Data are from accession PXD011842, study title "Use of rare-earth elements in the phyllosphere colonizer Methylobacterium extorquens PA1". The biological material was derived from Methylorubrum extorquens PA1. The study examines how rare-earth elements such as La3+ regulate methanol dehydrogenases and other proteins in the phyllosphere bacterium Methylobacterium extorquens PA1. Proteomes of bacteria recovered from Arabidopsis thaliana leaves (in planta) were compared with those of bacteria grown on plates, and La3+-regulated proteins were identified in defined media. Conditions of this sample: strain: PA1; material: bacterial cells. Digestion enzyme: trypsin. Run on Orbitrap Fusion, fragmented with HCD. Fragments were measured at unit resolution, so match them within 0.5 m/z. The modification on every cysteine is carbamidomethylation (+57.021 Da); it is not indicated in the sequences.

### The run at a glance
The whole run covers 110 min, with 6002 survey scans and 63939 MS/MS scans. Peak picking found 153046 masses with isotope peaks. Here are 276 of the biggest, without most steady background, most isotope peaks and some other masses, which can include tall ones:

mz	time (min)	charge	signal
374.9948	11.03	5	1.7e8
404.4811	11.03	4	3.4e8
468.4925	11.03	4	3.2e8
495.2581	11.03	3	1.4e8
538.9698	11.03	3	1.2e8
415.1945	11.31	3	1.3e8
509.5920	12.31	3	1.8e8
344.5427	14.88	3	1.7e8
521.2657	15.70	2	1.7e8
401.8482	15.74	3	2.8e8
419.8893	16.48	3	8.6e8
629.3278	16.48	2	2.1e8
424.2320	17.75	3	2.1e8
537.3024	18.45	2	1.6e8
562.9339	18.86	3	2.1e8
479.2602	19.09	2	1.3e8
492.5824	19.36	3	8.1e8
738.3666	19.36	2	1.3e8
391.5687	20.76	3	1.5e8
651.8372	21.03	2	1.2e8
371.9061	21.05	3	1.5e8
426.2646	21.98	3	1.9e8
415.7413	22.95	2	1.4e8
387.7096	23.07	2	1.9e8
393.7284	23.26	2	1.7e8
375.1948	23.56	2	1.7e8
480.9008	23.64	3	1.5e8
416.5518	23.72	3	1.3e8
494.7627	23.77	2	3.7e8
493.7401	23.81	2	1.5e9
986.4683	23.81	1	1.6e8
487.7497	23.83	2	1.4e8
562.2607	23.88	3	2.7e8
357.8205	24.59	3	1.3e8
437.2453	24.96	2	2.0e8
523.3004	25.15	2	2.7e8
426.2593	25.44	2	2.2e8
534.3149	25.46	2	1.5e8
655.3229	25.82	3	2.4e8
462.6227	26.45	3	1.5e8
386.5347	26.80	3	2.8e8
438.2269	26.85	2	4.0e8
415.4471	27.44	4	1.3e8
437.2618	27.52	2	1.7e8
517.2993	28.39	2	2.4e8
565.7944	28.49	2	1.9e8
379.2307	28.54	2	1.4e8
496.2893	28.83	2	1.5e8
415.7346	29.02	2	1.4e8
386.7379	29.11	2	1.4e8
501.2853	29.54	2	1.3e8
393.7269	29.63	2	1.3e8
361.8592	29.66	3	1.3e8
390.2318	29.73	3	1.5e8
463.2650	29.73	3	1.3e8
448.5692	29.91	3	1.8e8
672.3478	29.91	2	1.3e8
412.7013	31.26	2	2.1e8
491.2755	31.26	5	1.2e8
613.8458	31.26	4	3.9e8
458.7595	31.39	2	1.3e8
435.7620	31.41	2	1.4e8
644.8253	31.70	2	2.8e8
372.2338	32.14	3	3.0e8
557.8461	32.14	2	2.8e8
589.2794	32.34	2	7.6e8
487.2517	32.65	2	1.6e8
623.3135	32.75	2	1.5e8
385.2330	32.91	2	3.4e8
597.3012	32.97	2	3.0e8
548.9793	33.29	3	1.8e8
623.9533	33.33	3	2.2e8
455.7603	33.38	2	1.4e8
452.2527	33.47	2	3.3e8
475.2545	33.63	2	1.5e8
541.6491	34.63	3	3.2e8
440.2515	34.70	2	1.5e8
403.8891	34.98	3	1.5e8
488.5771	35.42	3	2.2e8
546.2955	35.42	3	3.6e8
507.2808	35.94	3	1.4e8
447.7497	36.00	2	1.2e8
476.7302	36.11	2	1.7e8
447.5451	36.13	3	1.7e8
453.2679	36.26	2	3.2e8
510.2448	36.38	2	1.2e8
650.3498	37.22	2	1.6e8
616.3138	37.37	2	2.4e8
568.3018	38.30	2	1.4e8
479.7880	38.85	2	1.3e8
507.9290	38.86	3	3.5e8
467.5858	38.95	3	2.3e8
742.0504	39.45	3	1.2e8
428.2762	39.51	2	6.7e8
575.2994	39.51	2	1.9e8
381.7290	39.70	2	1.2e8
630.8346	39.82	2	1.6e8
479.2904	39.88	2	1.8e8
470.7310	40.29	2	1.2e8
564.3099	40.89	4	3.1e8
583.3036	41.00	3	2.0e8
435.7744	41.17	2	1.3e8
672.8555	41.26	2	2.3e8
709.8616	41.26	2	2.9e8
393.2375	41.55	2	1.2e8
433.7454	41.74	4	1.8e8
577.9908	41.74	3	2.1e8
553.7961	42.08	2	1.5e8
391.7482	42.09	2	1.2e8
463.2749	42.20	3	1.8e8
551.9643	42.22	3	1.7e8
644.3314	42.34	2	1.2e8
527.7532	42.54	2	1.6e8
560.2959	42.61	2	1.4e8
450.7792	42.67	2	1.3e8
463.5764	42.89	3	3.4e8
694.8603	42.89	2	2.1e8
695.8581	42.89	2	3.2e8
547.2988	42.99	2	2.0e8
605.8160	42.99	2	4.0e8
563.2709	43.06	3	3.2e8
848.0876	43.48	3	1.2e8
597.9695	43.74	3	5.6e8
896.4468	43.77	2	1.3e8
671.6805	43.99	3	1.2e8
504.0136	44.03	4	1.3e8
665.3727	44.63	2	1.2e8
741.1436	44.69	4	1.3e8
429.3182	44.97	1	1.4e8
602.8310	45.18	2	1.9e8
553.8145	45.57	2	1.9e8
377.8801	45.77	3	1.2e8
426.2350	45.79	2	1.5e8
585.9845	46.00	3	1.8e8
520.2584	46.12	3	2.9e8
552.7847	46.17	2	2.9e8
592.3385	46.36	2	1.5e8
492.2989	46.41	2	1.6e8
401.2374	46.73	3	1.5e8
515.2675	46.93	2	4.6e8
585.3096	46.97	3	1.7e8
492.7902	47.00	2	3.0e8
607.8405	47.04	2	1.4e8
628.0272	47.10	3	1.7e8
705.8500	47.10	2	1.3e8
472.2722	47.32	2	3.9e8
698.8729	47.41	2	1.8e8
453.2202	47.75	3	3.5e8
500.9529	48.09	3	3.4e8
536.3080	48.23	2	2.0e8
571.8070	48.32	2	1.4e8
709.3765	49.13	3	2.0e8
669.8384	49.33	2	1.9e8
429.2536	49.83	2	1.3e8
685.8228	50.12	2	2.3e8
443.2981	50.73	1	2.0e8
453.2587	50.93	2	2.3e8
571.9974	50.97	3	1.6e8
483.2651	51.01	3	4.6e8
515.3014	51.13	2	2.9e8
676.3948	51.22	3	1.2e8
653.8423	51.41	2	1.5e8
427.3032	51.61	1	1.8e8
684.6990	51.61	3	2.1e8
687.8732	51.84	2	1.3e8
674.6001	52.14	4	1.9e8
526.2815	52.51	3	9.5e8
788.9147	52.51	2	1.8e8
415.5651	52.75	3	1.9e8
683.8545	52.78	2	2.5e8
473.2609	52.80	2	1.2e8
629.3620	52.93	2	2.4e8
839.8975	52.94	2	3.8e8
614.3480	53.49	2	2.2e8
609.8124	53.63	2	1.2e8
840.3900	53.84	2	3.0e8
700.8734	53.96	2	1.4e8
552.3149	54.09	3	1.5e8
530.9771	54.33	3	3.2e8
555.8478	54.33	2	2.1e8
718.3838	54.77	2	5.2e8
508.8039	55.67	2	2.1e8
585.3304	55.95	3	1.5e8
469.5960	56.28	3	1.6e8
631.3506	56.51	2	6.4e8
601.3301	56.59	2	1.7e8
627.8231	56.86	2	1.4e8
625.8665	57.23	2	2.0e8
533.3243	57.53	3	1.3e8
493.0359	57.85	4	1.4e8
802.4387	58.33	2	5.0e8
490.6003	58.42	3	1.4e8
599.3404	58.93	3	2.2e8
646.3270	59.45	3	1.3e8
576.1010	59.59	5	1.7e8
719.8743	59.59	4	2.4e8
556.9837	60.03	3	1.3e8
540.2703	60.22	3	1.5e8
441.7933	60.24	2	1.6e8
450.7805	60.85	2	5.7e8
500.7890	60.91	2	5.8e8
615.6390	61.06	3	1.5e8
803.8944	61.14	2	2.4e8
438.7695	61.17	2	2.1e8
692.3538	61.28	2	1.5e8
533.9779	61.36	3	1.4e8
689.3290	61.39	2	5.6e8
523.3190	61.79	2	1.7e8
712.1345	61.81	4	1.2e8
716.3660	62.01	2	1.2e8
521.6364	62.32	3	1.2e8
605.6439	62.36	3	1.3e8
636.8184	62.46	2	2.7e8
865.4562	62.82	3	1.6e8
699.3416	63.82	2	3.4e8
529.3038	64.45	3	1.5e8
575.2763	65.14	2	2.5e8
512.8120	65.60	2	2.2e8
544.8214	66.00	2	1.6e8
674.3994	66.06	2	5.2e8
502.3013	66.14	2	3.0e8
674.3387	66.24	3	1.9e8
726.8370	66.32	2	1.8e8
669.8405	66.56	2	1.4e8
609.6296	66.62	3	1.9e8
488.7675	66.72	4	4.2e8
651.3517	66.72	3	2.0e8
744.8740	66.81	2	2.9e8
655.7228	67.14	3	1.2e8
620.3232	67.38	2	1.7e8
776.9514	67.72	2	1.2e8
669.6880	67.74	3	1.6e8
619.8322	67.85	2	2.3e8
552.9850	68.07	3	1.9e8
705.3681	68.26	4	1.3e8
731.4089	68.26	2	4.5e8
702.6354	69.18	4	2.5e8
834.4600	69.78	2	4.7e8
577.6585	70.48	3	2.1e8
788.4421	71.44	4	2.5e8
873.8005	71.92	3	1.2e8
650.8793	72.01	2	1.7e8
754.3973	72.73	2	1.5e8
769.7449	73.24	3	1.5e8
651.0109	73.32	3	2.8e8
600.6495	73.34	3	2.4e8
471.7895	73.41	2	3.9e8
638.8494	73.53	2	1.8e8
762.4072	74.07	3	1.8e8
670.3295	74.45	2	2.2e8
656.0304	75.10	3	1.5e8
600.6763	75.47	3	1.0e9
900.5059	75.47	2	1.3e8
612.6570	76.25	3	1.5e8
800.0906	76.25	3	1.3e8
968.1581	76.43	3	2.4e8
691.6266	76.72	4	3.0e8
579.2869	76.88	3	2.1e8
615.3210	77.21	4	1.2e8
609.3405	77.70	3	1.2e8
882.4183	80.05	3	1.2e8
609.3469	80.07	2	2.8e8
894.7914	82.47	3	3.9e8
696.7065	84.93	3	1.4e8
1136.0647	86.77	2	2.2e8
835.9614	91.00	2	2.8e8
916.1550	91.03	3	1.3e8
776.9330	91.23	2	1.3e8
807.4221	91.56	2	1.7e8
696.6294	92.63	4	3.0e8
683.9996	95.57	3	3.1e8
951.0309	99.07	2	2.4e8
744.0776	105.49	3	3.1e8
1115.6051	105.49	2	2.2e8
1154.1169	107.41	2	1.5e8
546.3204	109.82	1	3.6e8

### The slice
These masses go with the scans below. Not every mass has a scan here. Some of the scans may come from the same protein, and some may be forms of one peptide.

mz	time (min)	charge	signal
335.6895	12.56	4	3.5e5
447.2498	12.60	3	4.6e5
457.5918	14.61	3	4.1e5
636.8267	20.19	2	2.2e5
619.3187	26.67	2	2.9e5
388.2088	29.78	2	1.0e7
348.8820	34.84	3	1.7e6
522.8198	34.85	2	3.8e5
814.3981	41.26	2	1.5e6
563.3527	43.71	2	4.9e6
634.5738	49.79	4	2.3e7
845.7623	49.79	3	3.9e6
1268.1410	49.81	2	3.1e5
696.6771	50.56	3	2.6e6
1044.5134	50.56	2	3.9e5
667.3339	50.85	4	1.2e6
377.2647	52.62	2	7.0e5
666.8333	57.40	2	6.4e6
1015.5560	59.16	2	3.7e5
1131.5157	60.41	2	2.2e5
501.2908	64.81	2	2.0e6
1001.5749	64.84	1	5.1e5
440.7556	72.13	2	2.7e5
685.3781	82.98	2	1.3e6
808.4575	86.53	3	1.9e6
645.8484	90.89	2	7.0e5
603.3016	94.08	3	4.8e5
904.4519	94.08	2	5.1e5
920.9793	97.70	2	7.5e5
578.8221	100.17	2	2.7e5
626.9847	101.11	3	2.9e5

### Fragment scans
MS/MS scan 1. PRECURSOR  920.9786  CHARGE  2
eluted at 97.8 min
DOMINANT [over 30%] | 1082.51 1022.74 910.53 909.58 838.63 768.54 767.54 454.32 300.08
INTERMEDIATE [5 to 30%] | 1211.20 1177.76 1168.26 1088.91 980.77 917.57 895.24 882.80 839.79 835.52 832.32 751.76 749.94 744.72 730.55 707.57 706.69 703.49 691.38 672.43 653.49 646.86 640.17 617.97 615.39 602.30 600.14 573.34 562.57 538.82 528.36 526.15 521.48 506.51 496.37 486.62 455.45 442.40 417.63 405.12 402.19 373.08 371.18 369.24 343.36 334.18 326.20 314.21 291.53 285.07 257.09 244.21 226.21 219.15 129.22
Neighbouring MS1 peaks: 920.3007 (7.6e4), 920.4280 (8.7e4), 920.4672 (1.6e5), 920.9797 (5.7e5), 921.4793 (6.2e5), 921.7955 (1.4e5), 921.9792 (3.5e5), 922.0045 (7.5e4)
Matches:
- LDAFADWLAAPSEPLPK [fairly confident]
From: aminodeoxychorismate synthase (pabB, A0AAX3WEC8, Methylorubrum extorquens)
Fragment ions: 129.22 y1-H2O, 226.21 y2-H2O, 244.21 y2, 300.08 b3, 454.32 y4, 615.39 b6-H2O, 653.49 y6-NH3 or y12-H2O++, 767.54 y7, 768.54 y7 iso1, 838.63 y8, 839.79 y8 iso1, 909.58 y9, 910.53 y9 iso1, 1022.74 y10

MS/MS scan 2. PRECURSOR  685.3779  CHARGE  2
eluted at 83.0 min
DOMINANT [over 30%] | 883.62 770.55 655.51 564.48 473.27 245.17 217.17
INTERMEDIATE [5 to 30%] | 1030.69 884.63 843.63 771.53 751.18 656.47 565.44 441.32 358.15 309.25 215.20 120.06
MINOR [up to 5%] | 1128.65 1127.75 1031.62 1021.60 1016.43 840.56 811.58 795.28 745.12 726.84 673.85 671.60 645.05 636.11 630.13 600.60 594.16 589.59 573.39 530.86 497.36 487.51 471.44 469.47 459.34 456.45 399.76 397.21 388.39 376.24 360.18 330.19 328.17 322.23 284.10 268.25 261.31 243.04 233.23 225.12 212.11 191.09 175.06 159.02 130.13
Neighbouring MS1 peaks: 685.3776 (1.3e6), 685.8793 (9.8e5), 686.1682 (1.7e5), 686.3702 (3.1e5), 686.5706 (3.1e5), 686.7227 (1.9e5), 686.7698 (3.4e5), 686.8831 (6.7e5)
Matches:
- EIPFIDPVAAAAR [confident]
From: aminodeoxychorismate synthase (pabB, A0AAX3WEC8, Methylorubrum extorquens)
Fragment ions: 215.20 a2, 322.23 b3-H2O, 388.39 y4, 441.32 y5-H2O, 469.47 b4-H2O, 487.51 b4, 564.48 y11++, 600.60 b5, 655.51 y7, 656.47 y7 iso1, 770.55 y8, 771.53 y8 iso1, 883.62 y9, 884.63 y9 iso1, 1030.69 y10, 1031.62 y10 iso1, 1127.75 y11, 1128.65 y11 iso1

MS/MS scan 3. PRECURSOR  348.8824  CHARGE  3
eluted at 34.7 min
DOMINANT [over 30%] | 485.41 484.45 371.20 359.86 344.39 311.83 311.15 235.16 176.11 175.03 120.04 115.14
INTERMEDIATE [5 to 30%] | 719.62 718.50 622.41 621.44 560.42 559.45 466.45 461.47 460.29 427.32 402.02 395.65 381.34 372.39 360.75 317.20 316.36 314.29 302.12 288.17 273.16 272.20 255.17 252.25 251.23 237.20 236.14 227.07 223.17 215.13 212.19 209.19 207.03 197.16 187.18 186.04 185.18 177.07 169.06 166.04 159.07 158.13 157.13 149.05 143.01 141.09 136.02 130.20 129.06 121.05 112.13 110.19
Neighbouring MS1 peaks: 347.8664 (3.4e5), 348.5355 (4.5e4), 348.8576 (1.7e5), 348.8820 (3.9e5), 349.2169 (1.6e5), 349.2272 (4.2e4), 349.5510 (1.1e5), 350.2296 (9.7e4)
Matches:
- AALAPHLVPR [confident]
From: a variant or close relative of AMP-binding protein (KEC54_18830, A0AAX3WAI3, Methylorubrum extorquens)
Fragment ions: 110.19 H immonium, 115.14 a2, 143.01 b2, 157.13 y1-H2O, 175.03 y1, 255.17 y2-NH3, 272.20 y2, 311.15 y5++, 359.86 y6++, 371.20 y3, 372.39 y3 iso1, 395.65 y7++, 484.45 y4, 485.41 y4 iso1, 621.44 y5, 622.41 y5 iso1, 718.50 y6

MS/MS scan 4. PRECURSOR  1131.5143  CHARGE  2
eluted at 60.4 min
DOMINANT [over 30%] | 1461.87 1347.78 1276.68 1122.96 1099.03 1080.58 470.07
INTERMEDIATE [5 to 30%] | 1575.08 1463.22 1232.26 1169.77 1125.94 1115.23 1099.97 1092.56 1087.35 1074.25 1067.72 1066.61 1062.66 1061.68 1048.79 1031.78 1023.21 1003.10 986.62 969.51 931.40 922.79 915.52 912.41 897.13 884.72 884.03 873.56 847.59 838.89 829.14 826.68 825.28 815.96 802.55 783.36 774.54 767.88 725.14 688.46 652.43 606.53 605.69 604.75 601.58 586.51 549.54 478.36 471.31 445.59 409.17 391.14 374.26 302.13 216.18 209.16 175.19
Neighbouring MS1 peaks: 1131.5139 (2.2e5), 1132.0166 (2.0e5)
Matches:
- LSGPDMSLNAPVGEESEASSER [confident]
From: RNA polymerase factor sigma-32 (BK022_12420, A0A1S1P8Y3, Methylorubrum extorquens)
Fragment ions: 175.19 y1, 374.26 y3-NH3, 391.14 y3, 470.07 b5, 478.36 y4, 549.54 y5, 601.58 b6, 688.46 b7, 783.36 b8-H2O, 897.13 y17++, 915.52 b9, 969.51 b10-NH3, 986.62 b10, 1003.10 y19++, 1031.78 y20++, 1062.66 y10-H2O, 1066.61 b11-NH3, 1080.58 y10, 1122.96 prec-H2O++, 1276.68 y12, 1347.78 y13, 1461.87 y14, 1575.08 y15

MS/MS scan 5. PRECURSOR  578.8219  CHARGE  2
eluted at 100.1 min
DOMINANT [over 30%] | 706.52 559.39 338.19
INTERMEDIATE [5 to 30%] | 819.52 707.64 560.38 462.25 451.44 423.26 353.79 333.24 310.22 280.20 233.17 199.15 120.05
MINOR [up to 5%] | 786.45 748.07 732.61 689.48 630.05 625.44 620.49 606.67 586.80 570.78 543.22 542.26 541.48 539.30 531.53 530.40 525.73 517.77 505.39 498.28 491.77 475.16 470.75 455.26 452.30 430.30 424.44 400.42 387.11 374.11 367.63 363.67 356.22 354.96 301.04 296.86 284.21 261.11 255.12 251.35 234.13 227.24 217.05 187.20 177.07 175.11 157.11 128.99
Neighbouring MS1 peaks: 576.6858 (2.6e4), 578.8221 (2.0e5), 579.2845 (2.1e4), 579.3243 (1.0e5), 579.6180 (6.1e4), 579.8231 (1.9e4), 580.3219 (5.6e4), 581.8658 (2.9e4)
Matches:
- [Gln->pyro-Glu]-QLIIFPEGTR [confident]
From: 1-acyl-sn-glycerol-3-phosphate acyltransferase (BK022_10400, A0A1S1P637, Methylorubrum extorquens)
Fragment ions: 120.05 F immonium, 157.11 y1-H2O, 175.11 y1, 280.20 y5++, 310.22 a3, 333.24 y3, 338.19 b3, 353.79 y6++, 423.26 a4, 451.44 b4, 452.30 b4 iso1, 462.25 y4, 542.26 y5-NH3, 559.39 y5, 560.38 y5 iso1, 706.52 y6, 707.64 y6 iso1, 819.52 y7

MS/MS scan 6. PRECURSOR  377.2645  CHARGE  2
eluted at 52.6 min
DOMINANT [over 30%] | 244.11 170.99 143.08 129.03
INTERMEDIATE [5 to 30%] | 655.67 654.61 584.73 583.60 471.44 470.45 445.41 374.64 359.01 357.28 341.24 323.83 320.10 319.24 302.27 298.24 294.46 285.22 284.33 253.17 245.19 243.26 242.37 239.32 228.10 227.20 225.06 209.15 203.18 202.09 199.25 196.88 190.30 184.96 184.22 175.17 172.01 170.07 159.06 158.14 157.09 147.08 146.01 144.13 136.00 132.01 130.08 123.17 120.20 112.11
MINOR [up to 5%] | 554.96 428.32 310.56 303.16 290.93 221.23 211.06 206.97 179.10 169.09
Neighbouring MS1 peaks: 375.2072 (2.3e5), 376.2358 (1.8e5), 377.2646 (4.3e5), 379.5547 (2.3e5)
Matches:
- VAILLPK [confident]
From: AMP-binding protein (KEC54_18830, A0AAX3WAI3, Methylorubrum extorquens)
Fragment ions: 129.03 y1-H2O, 143.08 a2, 147.08 y1, 170.99 b2, 227.20 y2-NH3, 244.11 y2, 284.33 b3, 357.28 y3, 470.45 y4, 583.60 y5, 654.61 y6

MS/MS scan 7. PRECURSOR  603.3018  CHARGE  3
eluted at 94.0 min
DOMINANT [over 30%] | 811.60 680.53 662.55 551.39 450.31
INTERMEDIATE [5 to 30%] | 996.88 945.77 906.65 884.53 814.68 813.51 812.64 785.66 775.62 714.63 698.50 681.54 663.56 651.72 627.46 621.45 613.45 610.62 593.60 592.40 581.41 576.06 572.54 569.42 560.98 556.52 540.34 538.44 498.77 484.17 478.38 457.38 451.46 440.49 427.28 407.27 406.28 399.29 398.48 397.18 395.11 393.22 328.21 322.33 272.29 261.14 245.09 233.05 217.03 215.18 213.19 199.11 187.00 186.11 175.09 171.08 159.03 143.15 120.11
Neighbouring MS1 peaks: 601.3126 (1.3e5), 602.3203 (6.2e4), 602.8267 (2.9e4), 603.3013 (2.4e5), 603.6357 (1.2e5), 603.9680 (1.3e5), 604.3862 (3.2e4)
Matches:
- VSPTEVEAALMETGAFR [confident]
From: AMP-binding protein (KEC54_18830, A0AAX3WAI3, Methylorubrum extorquens)
Fragment ions: 120.11 F immonium, 175.09 y1, 187.00 b2, 322.33 y2, 393.22 y3, 398.48 b8-H2O++, 407.27 b8++, 450.31 y4, 451.46 y4 iso1, 551.39 y5, 613.45 b6, 680.53 y6, 681.54 y6 iso1, 811.60 y7 or y15++, 884.53 b9

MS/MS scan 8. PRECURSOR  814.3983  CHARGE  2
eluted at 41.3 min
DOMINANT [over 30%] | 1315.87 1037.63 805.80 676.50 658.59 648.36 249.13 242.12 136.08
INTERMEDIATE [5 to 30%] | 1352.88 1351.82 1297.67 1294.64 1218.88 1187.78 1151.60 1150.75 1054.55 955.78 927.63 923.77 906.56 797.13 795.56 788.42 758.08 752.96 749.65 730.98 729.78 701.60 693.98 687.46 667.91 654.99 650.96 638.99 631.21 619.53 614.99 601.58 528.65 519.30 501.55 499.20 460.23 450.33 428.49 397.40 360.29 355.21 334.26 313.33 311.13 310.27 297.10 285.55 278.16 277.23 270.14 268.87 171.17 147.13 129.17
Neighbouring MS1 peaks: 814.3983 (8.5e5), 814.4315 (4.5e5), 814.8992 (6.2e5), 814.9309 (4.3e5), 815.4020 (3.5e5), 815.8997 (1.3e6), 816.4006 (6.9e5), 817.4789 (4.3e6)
Matches:
- LYGGSINQFNHSYK [confident]
From: O-acetylhomoserine/O-acetylserine sulfhydrylase (Mchl_2764, B7KPL7, Methylorubrum extorquens)
Fragment ions: 129.17 y1-H2O, 136.08 Y immonium, 147.13 y1, 249.13 a2, 277.23 b2, 310.27 y2, 334.26 b3, 397.40 y3, 450.33 a5, 460.23 b5-H2O, 519.30 y8++, 619.53 y10++, 638.99 y11-H2O++, 648.36 y5, 676.50 y12++, 687.46 b7-H2O, 758.08 y13++, 795.56 y6, 805.80 prec-H2O++, 906.56 y7-NH3, 923.77 y7, 1037.63 y8, 1150.75 y9, 1294.64 y11, 1351.82 y12, 1352.88 y12 iso1

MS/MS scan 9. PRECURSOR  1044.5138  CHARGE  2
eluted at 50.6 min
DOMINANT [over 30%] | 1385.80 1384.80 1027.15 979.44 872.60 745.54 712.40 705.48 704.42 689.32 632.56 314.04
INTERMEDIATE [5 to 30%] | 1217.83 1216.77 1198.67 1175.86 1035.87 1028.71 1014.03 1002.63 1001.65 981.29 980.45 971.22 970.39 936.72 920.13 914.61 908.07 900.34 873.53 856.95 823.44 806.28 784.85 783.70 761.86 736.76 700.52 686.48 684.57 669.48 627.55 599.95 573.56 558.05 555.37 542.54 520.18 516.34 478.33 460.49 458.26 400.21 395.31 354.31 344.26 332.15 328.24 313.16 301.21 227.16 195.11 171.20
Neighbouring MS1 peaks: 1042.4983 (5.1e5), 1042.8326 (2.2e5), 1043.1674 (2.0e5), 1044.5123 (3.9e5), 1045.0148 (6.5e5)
Matches:
- HGHPIAVAMGGSTPAPETSGTL [confident]
From: 1-acyl-sn-glycerol-3-phosphate acyltransferase (BK022_10400, A0A1S1P637, Methylorubrum extorquens)
Fragment ions: 195.11 b2, 314.04 b3-H2O, 332.15 b3, 478.33 y5, 542.54 b5, 684.57 a7, 686.48 y7-H2O, 704.42 y7, 705.48 y7 iso1, 712.40 b7, 783.70 b8, 872.60 y9, 873.53 y9 iso1, 914.61 b9, 979.44 b21++, 1028.71 b11, 1035.87 prec-H2O++, 1198.67 b13-H2O, 1216.77 b13, 1217.83 b13 iso1, 1384.80 b15

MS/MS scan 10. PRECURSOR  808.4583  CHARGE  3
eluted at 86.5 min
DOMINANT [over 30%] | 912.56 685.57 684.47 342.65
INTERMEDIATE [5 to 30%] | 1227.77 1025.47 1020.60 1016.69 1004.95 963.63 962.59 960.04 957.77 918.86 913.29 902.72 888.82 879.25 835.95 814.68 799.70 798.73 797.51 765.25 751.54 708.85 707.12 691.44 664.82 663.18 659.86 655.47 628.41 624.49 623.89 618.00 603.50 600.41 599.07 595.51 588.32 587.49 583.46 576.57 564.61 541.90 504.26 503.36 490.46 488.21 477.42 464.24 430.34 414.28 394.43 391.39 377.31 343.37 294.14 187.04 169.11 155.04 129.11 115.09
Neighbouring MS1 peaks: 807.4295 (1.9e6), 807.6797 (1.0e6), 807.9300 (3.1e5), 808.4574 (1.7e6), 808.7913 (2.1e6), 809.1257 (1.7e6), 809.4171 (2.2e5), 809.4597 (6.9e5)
Matches:
- VKYVIGPDGSPLTIADLPPITTR [confident]
From: DUF1153 domain-containing protein (BK022_26290, A0A1S1NZQ3, Methylorubrum extorquens)
Fragment ions: 342.65 y6++, 377.31 y3, 391.39 b3, 490.46 y4 or b4, 587.49 y5, 588.32 y5 iso1, 603.50 b5, 664.82 b13++, 684.47 y6, 685.57 y6 iso1, 797.51 y7, 912.56 y8, 1016.69 b10

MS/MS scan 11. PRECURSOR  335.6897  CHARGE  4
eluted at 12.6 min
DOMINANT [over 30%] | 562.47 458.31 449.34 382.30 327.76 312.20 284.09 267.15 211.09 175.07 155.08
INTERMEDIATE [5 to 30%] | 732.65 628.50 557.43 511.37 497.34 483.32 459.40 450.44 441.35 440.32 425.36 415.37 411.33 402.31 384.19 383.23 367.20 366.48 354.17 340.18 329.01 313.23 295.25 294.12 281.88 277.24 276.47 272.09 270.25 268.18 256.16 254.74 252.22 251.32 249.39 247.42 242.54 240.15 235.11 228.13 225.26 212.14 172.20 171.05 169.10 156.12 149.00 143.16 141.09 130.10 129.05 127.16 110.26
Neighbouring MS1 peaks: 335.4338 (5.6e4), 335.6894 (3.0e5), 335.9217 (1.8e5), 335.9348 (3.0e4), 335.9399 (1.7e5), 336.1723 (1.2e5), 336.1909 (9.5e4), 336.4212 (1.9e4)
Matches:
- ARPGEPGILHHR [confident]
From: AMP-binding protein (KEC54_18830, A0AAX3WAI3, Methylorubrum extorquens)
Fragment ions: 110.26 H immonium, 175.07 y1, 228.13 b2, 312.20 y2, 382.30 b4, 383.23 b4 iso1, 415.37 y7++, 449.34 y3, 450.44 y3 iso1, 511.37 b5, 562.47 y4

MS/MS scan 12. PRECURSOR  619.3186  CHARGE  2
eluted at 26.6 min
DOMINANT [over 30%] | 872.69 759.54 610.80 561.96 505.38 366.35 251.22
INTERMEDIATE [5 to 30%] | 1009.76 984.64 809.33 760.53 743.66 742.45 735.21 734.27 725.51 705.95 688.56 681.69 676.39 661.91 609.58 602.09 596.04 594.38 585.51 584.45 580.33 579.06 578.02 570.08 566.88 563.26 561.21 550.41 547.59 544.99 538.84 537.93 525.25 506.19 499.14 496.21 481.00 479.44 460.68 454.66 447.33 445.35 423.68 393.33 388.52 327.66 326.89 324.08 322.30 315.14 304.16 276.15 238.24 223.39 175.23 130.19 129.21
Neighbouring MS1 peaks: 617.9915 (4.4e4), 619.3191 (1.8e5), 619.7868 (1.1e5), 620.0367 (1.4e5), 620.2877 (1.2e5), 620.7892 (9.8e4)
Matches:
- DLHLAAQQGER [confident]
From: GNAT family N-acetyltransferase (BK022_22995, A0A1S1P2S8, Methylorubrum extorquens)
Fragment ions: 175.23 y1, 366.35 b3, 479.44 b4, 505.38 y9++, 550.41 b5, 561.96 y10++, 610.80 prec-H2O++, 688.56 y6, 742.45 y7-NH3, 759.54 y7, 760.53 y7 iso1, 872.69 y8, 1009.76 y9

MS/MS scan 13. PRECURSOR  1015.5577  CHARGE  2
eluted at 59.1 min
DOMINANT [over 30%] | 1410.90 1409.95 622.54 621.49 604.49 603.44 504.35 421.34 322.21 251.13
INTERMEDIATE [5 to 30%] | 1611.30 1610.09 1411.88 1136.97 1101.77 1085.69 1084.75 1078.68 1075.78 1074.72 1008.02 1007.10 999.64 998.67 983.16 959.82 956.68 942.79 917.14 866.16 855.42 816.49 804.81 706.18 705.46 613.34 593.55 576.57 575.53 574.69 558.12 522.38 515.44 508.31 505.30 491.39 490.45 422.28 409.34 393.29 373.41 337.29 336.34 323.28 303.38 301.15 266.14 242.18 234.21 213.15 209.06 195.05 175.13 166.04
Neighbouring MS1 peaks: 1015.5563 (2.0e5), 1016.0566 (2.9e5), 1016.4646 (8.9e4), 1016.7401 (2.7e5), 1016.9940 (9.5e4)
Matches:
- IHAVTVPVEGAPGTADVLQR [confident]
From: AMP-binding protein (KEC54_18830, A0AAX3WAI3, Methylorubrum extorquens)
Fragment ions: 175.13 y1, 251.13 b2, 303.38 y2, 322.21 b3, 393.29 a4, 421.34 b4, 422.28 b4 iso1, 504.35 b5-H2O, 505.30 b5-H2O iso1, 515.44 y4, 522.38 b5, 593.55 a6, 603.44 b6-H2O, 613.34 y5-NH3, 621.49 b6, 622.54 b6 iso1, 705.46 y14++, 956.68 y9, 1074.72 b11, 1084.75 y11, 1409.95 y14, 1410.90 y14 iso1, 1610.09 y16

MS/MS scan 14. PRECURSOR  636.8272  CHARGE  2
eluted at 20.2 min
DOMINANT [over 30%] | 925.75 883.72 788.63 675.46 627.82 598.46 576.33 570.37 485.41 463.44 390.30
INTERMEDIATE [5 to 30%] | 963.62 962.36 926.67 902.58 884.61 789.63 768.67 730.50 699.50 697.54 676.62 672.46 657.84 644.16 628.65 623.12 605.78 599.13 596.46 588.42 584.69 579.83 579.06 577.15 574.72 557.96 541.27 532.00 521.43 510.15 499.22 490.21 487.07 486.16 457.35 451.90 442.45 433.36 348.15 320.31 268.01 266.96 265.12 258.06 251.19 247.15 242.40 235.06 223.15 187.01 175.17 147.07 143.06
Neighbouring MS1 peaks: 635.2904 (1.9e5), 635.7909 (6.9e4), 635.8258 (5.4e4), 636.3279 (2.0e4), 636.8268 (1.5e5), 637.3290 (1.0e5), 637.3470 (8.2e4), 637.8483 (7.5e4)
Matches:
- [Gln->pyro-Glu]-QVHHIVADSGAR [confident]
From: AMP-binding protein (KEC54_18830, A0AAX3WAI3, Methylorubrum extorquens)
Fragment ions: 175.17 y1, 320.31 a3, 348.15 b3, 390.30 y4, 457.35 a4, 463.44 y9++, 485.41 b4, 532.00 y10++, 570.37 a5, 576.33 y6, 577.15 y6 iso1, 598.46 b5, 627.82 prec-H2O++, 675.46 y7, 676.62 y7 iso1, 697.54 b6, 768.67 b7, 788.63 y8, 789.63 y8 iso1, 883.72 b8, 884.61 b8 iso1, 925.75 y9, 926.67 y9 iso1

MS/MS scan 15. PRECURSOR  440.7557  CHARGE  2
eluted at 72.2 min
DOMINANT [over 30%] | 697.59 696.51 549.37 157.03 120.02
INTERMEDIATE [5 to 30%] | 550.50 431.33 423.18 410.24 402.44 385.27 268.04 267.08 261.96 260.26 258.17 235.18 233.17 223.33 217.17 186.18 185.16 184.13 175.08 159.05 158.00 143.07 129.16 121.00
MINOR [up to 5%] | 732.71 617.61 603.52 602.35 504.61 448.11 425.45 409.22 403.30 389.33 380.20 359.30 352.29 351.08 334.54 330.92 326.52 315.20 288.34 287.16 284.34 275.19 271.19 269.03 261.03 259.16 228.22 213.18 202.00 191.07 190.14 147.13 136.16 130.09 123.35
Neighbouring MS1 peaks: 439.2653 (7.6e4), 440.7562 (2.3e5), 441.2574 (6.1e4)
Matches:
- ALFFNLR [confident]
From: RNA polymerase factor sigma-32 (BK022_12420, A0A1S1P8Y3, Methylorubrum extorquens)
Fragment ions: 120.02 F immonium, 157.03 a2 or y1-H2O, 175.08 y1, 185.16 b2, 271.19 y2-NH3, 288.34 y2, 385.27 y3-NH3, 402.44 y3, 403.30 y3 iso1, 549.37 y4, 550.50 y4 iso1, 696.51 y5, 697.59 y5 iso1

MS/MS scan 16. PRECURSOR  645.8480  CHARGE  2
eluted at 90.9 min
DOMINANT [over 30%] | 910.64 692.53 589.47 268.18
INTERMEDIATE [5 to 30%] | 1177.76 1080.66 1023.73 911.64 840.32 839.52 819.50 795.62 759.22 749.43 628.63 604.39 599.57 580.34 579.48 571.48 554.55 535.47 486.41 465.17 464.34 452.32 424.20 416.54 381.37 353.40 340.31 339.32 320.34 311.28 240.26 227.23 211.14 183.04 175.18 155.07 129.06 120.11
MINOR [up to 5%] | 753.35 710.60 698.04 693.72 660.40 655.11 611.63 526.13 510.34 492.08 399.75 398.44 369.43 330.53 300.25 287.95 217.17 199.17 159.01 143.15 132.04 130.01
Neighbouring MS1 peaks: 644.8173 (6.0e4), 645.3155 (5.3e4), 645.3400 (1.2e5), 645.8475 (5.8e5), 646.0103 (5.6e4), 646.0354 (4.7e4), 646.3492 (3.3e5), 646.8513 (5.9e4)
Matches:
- LPGLAFLDSAMR [confident]
From: aminodeoxychorismate synthase (pabB, A0AAX3WEC8, Methylorubrum extorquens)
Fragment ions: 120.11 F immonium, 175.18 y1, 211.14 b2, 240.26 a3, 268.18 b3, 353.40 a4, 381.37 b4, 452.32 b5, 464.34 y4, 465.17 y4 iso1, 571.48 a6, 579.48 y5, 580.34 y5 iso1, 589.47 y11++, 599.57 b6, 692.53 y6, 693.72 y6 iso1, 839.52 y7, 910.64 y8, 911.64 y8 iso1, 1023.73 y9, 1080.66 y10, 1177.76 y11

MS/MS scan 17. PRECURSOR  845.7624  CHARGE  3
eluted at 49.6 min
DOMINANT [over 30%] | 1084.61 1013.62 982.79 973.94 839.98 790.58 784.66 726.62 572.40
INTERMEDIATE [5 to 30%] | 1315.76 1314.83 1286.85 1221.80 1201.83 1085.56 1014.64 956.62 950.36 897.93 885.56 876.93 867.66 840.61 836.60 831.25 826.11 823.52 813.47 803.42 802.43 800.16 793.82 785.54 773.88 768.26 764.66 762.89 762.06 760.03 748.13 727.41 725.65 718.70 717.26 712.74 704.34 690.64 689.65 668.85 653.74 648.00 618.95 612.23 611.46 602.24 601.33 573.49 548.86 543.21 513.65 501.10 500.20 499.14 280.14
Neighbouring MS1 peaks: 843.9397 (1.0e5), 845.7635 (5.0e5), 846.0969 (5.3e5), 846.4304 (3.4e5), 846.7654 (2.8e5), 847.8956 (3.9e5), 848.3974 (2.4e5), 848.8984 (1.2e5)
Matches:
- TDRQPGFNTLAIHAGATPDPATGAR [fairly confident]
From: O-acetylhomoserine/O-acetylserine sulfhydrylase (Mchl_2764, B7KPL7, Methylorubrum extorquens)
Fragment ions: 543.21 y12++, 572.40 y6, 573.49 y6 iso1, 601.33 b11++, 611.46 y13++, 726.62 b13++, 760.03 y16++, 762.06 b14++, 773.88 y23+++, 784.66 y8, 785.54 y8 iso1, 790.58 b15++, 802.43 b7, 826.11 b16++, 839.98 prec-H2O+++, 867.66 y18++ or b17-H2O++, 876.93 b17++, 885.56 y9, 956.62 y10, 982.79 b19++, 1013.62 y11, 1014.64 y11 iso1, 1084.61 y12, 1085.56 y12 iso1, 1201.83 b11, 1221.80 y13, 1314.83 b12, 1315.76 b12 iso1

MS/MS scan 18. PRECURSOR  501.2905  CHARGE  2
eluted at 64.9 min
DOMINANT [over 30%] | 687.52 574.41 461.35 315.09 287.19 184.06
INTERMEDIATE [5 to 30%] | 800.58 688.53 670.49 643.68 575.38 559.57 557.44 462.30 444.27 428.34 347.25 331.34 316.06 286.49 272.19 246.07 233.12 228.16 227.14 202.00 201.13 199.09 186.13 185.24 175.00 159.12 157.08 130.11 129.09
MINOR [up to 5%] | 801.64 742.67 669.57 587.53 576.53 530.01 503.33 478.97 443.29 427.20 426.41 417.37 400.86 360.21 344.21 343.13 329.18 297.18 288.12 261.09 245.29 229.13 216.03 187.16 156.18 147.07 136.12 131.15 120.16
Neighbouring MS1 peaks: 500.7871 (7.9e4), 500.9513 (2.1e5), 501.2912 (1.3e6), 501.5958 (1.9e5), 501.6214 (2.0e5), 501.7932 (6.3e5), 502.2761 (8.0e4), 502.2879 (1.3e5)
Matches:
- SIGGLIATNR [fairly confident]
From: LEPR-XLL domain-containing protein (KEC54_13515, A0AAX3WLL8, Methylorubrum extorquens)
Fragment ions: 201.13 b2, 272.19 y2-NH3, 287.19 a4 or y5++, 297.18 b4-H2O, 315.09 b4, 428.34 b5, 443.29 y4-H2O, 444.27 y4-NH3, 461.35 y4, 462.30 y4 iso1, 557.44 y5-NH3, 574.41 y5, 575.38 y5 iso1, 669.57 y6-H2O, 670.49 y6-NH3, 687.52 y6, 688.53 y6 iso1

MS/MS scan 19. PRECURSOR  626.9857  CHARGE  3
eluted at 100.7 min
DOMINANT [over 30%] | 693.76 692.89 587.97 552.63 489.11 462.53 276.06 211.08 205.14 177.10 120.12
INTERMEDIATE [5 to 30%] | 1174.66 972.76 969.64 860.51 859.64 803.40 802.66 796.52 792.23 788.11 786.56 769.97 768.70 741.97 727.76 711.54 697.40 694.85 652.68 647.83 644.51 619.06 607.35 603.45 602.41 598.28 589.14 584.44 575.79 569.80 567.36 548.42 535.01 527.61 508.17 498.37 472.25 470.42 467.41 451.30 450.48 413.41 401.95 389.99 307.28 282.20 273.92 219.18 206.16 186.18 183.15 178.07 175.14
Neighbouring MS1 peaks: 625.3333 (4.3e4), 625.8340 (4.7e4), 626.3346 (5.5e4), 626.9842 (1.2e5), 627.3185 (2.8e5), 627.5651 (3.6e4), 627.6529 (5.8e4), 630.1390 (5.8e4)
Matches: none found

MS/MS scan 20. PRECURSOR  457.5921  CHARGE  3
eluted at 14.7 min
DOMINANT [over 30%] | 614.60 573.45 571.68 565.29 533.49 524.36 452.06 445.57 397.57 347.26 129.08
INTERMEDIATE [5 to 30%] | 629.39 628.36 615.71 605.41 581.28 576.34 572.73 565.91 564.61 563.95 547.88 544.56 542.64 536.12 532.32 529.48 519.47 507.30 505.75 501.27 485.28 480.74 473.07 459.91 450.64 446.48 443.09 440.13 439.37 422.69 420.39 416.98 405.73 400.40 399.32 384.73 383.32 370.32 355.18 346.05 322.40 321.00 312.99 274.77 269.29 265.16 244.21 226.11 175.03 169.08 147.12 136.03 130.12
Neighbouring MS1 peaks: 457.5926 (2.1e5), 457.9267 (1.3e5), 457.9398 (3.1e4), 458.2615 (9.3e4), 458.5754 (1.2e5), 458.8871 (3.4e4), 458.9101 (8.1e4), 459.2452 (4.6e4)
Matches: unidentified

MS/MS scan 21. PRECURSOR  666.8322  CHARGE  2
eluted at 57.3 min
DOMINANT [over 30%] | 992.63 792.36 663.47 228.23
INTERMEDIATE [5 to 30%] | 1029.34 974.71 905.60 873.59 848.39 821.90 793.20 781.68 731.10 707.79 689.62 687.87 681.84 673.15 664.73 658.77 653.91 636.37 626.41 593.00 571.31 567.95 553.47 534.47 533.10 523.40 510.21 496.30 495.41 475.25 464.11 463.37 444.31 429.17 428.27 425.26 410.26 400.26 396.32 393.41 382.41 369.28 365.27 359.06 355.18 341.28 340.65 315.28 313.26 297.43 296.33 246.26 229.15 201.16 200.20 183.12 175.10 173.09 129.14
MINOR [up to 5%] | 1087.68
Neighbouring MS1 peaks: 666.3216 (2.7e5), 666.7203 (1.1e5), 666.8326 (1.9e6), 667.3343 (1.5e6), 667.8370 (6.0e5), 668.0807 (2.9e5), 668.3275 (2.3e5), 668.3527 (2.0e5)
Matches:
- GGLLSLEEACQR [confident]
From: DUF1153 domain-containing protein (BK022_26290, A0A1S1NZQ3, Methylorubrum extorquens)
Fragment ions: 200.20 a3, 228.23 b3, 341.28 b4, 410.26 b5-H2O, 428.27 b5, 444.31 y7-H2O++, 463.37 y3, 523.40 b6-H2O, 534.47 y4, 553.47 y9++, 663.47 y5, 781.68 b8-H2O, 792.36 y6, 793.20 y6 iso1, 905.60 y7, 974.71 y8-H2O, 992.63 y8, 1087.68 y9-H2O

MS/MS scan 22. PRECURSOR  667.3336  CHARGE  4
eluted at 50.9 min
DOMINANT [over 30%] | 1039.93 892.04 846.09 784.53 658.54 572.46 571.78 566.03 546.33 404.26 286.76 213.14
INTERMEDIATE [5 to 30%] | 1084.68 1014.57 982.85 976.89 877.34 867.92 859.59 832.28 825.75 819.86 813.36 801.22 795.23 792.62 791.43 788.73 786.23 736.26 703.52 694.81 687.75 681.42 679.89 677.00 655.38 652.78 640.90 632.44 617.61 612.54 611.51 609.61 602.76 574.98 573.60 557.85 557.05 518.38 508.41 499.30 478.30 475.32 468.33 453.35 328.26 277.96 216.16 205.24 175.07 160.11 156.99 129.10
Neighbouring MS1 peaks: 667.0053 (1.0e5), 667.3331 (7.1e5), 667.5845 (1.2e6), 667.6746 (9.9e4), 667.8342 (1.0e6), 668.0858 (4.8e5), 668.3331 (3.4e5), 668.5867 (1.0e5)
Relative to scan 17, the neutral mass is about 131.04 Da heavier. Recurring here: that scan's y6, y8, y12 and y13++.
Matches:
- MTDRQPGFNTLAIHAGATPDPATGAR [confident]
From: O-acetylhomoserine/O-acetylserine sulfhydrylase (Mchl_2764, B7KPL7, Methylorubrum extorquens)
Fragment ions: 205.24 a2, 286.76 y6++, 404.26 y4, 475.32 y5, 572.46 y6, 573.60 y6 iso1, 574.98 b10++, 611.51 y13++, 632.44 b5, 703.52 y15++, 784.53 y8, 846.09 y25+++, 867.92 y18++, 1084.68 y12

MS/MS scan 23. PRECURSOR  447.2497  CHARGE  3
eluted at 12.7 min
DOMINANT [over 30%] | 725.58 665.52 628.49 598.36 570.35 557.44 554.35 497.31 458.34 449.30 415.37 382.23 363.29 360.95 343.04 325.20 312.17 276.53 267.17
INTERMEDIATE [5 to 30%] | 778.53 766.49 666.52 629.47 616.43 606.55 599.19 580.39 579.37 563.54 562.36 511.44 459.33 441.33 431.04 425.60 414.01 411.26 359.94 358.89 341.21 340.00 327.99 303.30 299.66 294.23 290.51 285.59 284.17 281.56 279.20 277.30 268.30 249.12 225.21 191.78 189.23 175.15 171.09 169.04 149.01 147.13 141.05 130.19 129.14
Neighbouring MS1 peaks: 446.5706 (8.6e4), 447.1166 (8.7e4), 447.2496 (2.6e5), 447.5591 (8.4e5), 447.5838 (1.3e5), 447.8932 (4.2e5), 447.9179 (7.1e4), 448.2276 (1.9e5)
Same neutral mass as scan 11, at another charge and at about the same time. Shared peaks include that scan's b4, y1, y2, y3, y4 and y7++.
Matches:
- ARPGEPGILHHR [confident]
From: AMP-binding protein (KEC54_18830, A0AAX3WAI3, Methylorubrum extorquens)
Fragment ions: 175.15 y1, 191.78 b4++, 294.23 y2-H2O, 312.17 y2, 325.20 b3, 382.23 b4, 415.37 y7++, 441.33 prec-H2O+++, 449.30 y3, 562.36 y4, 563.54 y4 iso1, 778.53 b8

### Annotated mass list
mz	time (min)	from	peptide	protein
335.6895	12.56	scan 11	ARPGEPGILHHR	AMP-binding protein (A0AAX3WAI3)
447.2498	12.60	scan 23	ARPGEPGILHHR	AMP-binding protein (A0AAX3WAI3)
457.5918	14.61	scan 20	no label	-
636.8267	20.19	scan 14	[Gln->pyro-Glu]-QVHHIVADSGAR	AMP-binding protein (A0AAX3WAI3)
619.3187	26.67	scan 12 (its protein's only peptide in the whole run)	DLHLAAQQGER	GNAT family N-acetyltransferase (A0A1S1P2S8) (rests on one peptide)
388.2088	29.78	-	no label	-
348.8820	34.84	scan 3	AALAPHLVPR	a variant or close relative of AMP-binding protein (A0AAX3WAI3)
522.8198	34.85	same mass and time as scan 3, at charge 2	AALAPHLVPR	a variant or close relative of AMP-binding protein (A0AAX3WAI3)
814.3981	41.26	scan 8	LYGGSINQFNHSYK	O-acetylhomoserine/O-acetylserine sulfhydrylase (B7KPL7)
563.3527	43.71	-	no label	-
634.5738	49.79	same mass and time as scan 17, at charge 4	TDRQPGFNTLAIHAGATPDPATGAR	O-acetylhomoserine/O-acetylserine sulfhydrylase (B7KPL7)
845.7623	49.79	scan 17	TDRQPGFNTLAIHAGATPDPATGAR	O-acetylhomoserine/O-acetylserine sulfhydrylase (B7KPL7)
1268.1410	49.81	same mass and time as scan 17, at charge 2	TDRQPGFNTLAIHAGATPDPATGAR	O-acetylhomoserine/O-acetylserine sulfhydrylase (B7KPL7)
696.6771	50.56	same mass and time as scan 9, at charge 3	HGHPIAVAMGGSTPAPETSGTL	1-acyl-sn-glycerol-3-phosphate acyltransferase (A0A1S1P637)
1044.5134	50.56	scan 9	HGHPIAVAMGGSTPAPETSGTL	1-acyl-sn-glycerol-3-phosphate acyltransferase (A0A1S1P637)
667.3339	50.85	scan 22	MTDRQPGFNTLAIHAGATPDPATGAR	O-acetylhomoserine/O-acetylserine sulfhydrylase (B7KPL7)
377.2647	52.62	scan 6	VAILLPK	AMP-binding protein (A0AAX3WAI3)
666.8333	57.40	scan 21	GGLLSLEEACQR	DUF1153 domain-containing protein (A0A1S1NZQ3)
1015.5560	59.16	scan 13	IHAVTVPVEGAPGTADVLQR	AMP-binding protein (A0AAX3WAI3)
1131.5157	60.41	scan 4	LSGPDMSLNAPVGEESEASSER	RNA polymerase factor sigma-32 (A0A1S1P8Y3)
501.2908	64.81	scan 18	SIGGLIATNR	LEPR-XLL domain-containing protein (A0AAX3WLL8)
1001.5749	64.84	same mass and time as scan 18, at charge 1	SIGGLIATNR	LEPR-XLL domain-containing protein (A0AAX3WLL8)
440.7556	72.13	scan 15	ALFFNLR	RNA polymerase factor sigma-32 (A0A1S1P8Y3)
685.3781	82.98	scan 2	EIPFIDPVAAAAR	pabB
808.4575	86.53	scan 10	VKYVIGPDGSPLTIADLPPITTR	DUF1153 domain-containing protein (A0A1S1NZQ3)
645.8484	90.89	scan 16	LPGLAFLDSAMR	pabB
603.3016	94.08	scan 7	VSPTEVEAALMETGAFR	AMP-binding protein (A0AAX3WAI3)
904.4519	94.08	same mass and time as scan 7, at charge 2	VSPTEVEAALMETGAFR	AMP-binding protein (A0AAX3WAI3)
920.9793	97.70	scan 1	LDAFADWLAAPSEPLPK	pabB
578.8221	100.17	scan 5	[Gln->pyro-Glu]-QLIIFPEGTR	1-acyl-sn-glycerol-3-phosphate acyltransferase (A0A1S1P637)
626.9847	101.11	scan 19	no label	-

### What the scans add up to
- Scans 1, 2 and 16: 3 peptides of aminodeoxychorismate synthase (pabB, A0AAX3WEC8, Methylorubrum extorquens). These scans cover residues 11-23, 27-38 and 168-184 of its 466 residues.
- Scans 3, 6, 7, 11, 13, 14 and 23: 6 peptides of AMP-binding protein (KEC54_18830, A0AAX3WAI3, Methylorubrum extorquens) or of its close relatives.
- Scans 4 and 15: 2 peptides of RNA polymerase factor sigma-32 (BK022_12420, A0A1S1P8Y3, Methylorubrum extorquens). These scans cover residues 126-132 and 172-193 of its 290 residues.
- Scans 5 and 9: 2 peptides of 1-acyl-sn-glycerol-3-phosphate acyltransferase (BK022_10400, A0A1S1P637, Methylorubrum extorquens). These scans cover residues 143-152 and 242-263 of its 263 residues.
- Scans 8, 17 and 22: 3 peptides of O-acetylhomoserine/O-acetylserine sulfhydrylase (Mchl_2764, B7KPL7, Methylorubrum extorquens). These scans cover residues 1-26 and 111-124 of its 426 residues.
- Scans 10 and 21: 2 peptides of DUF1153 domain-containing protein (BK022_26290, A0A1S1NZQ3, Methylorubrum extorquens). These scans cover residues 9-31 and 47-58 of its 91 residues.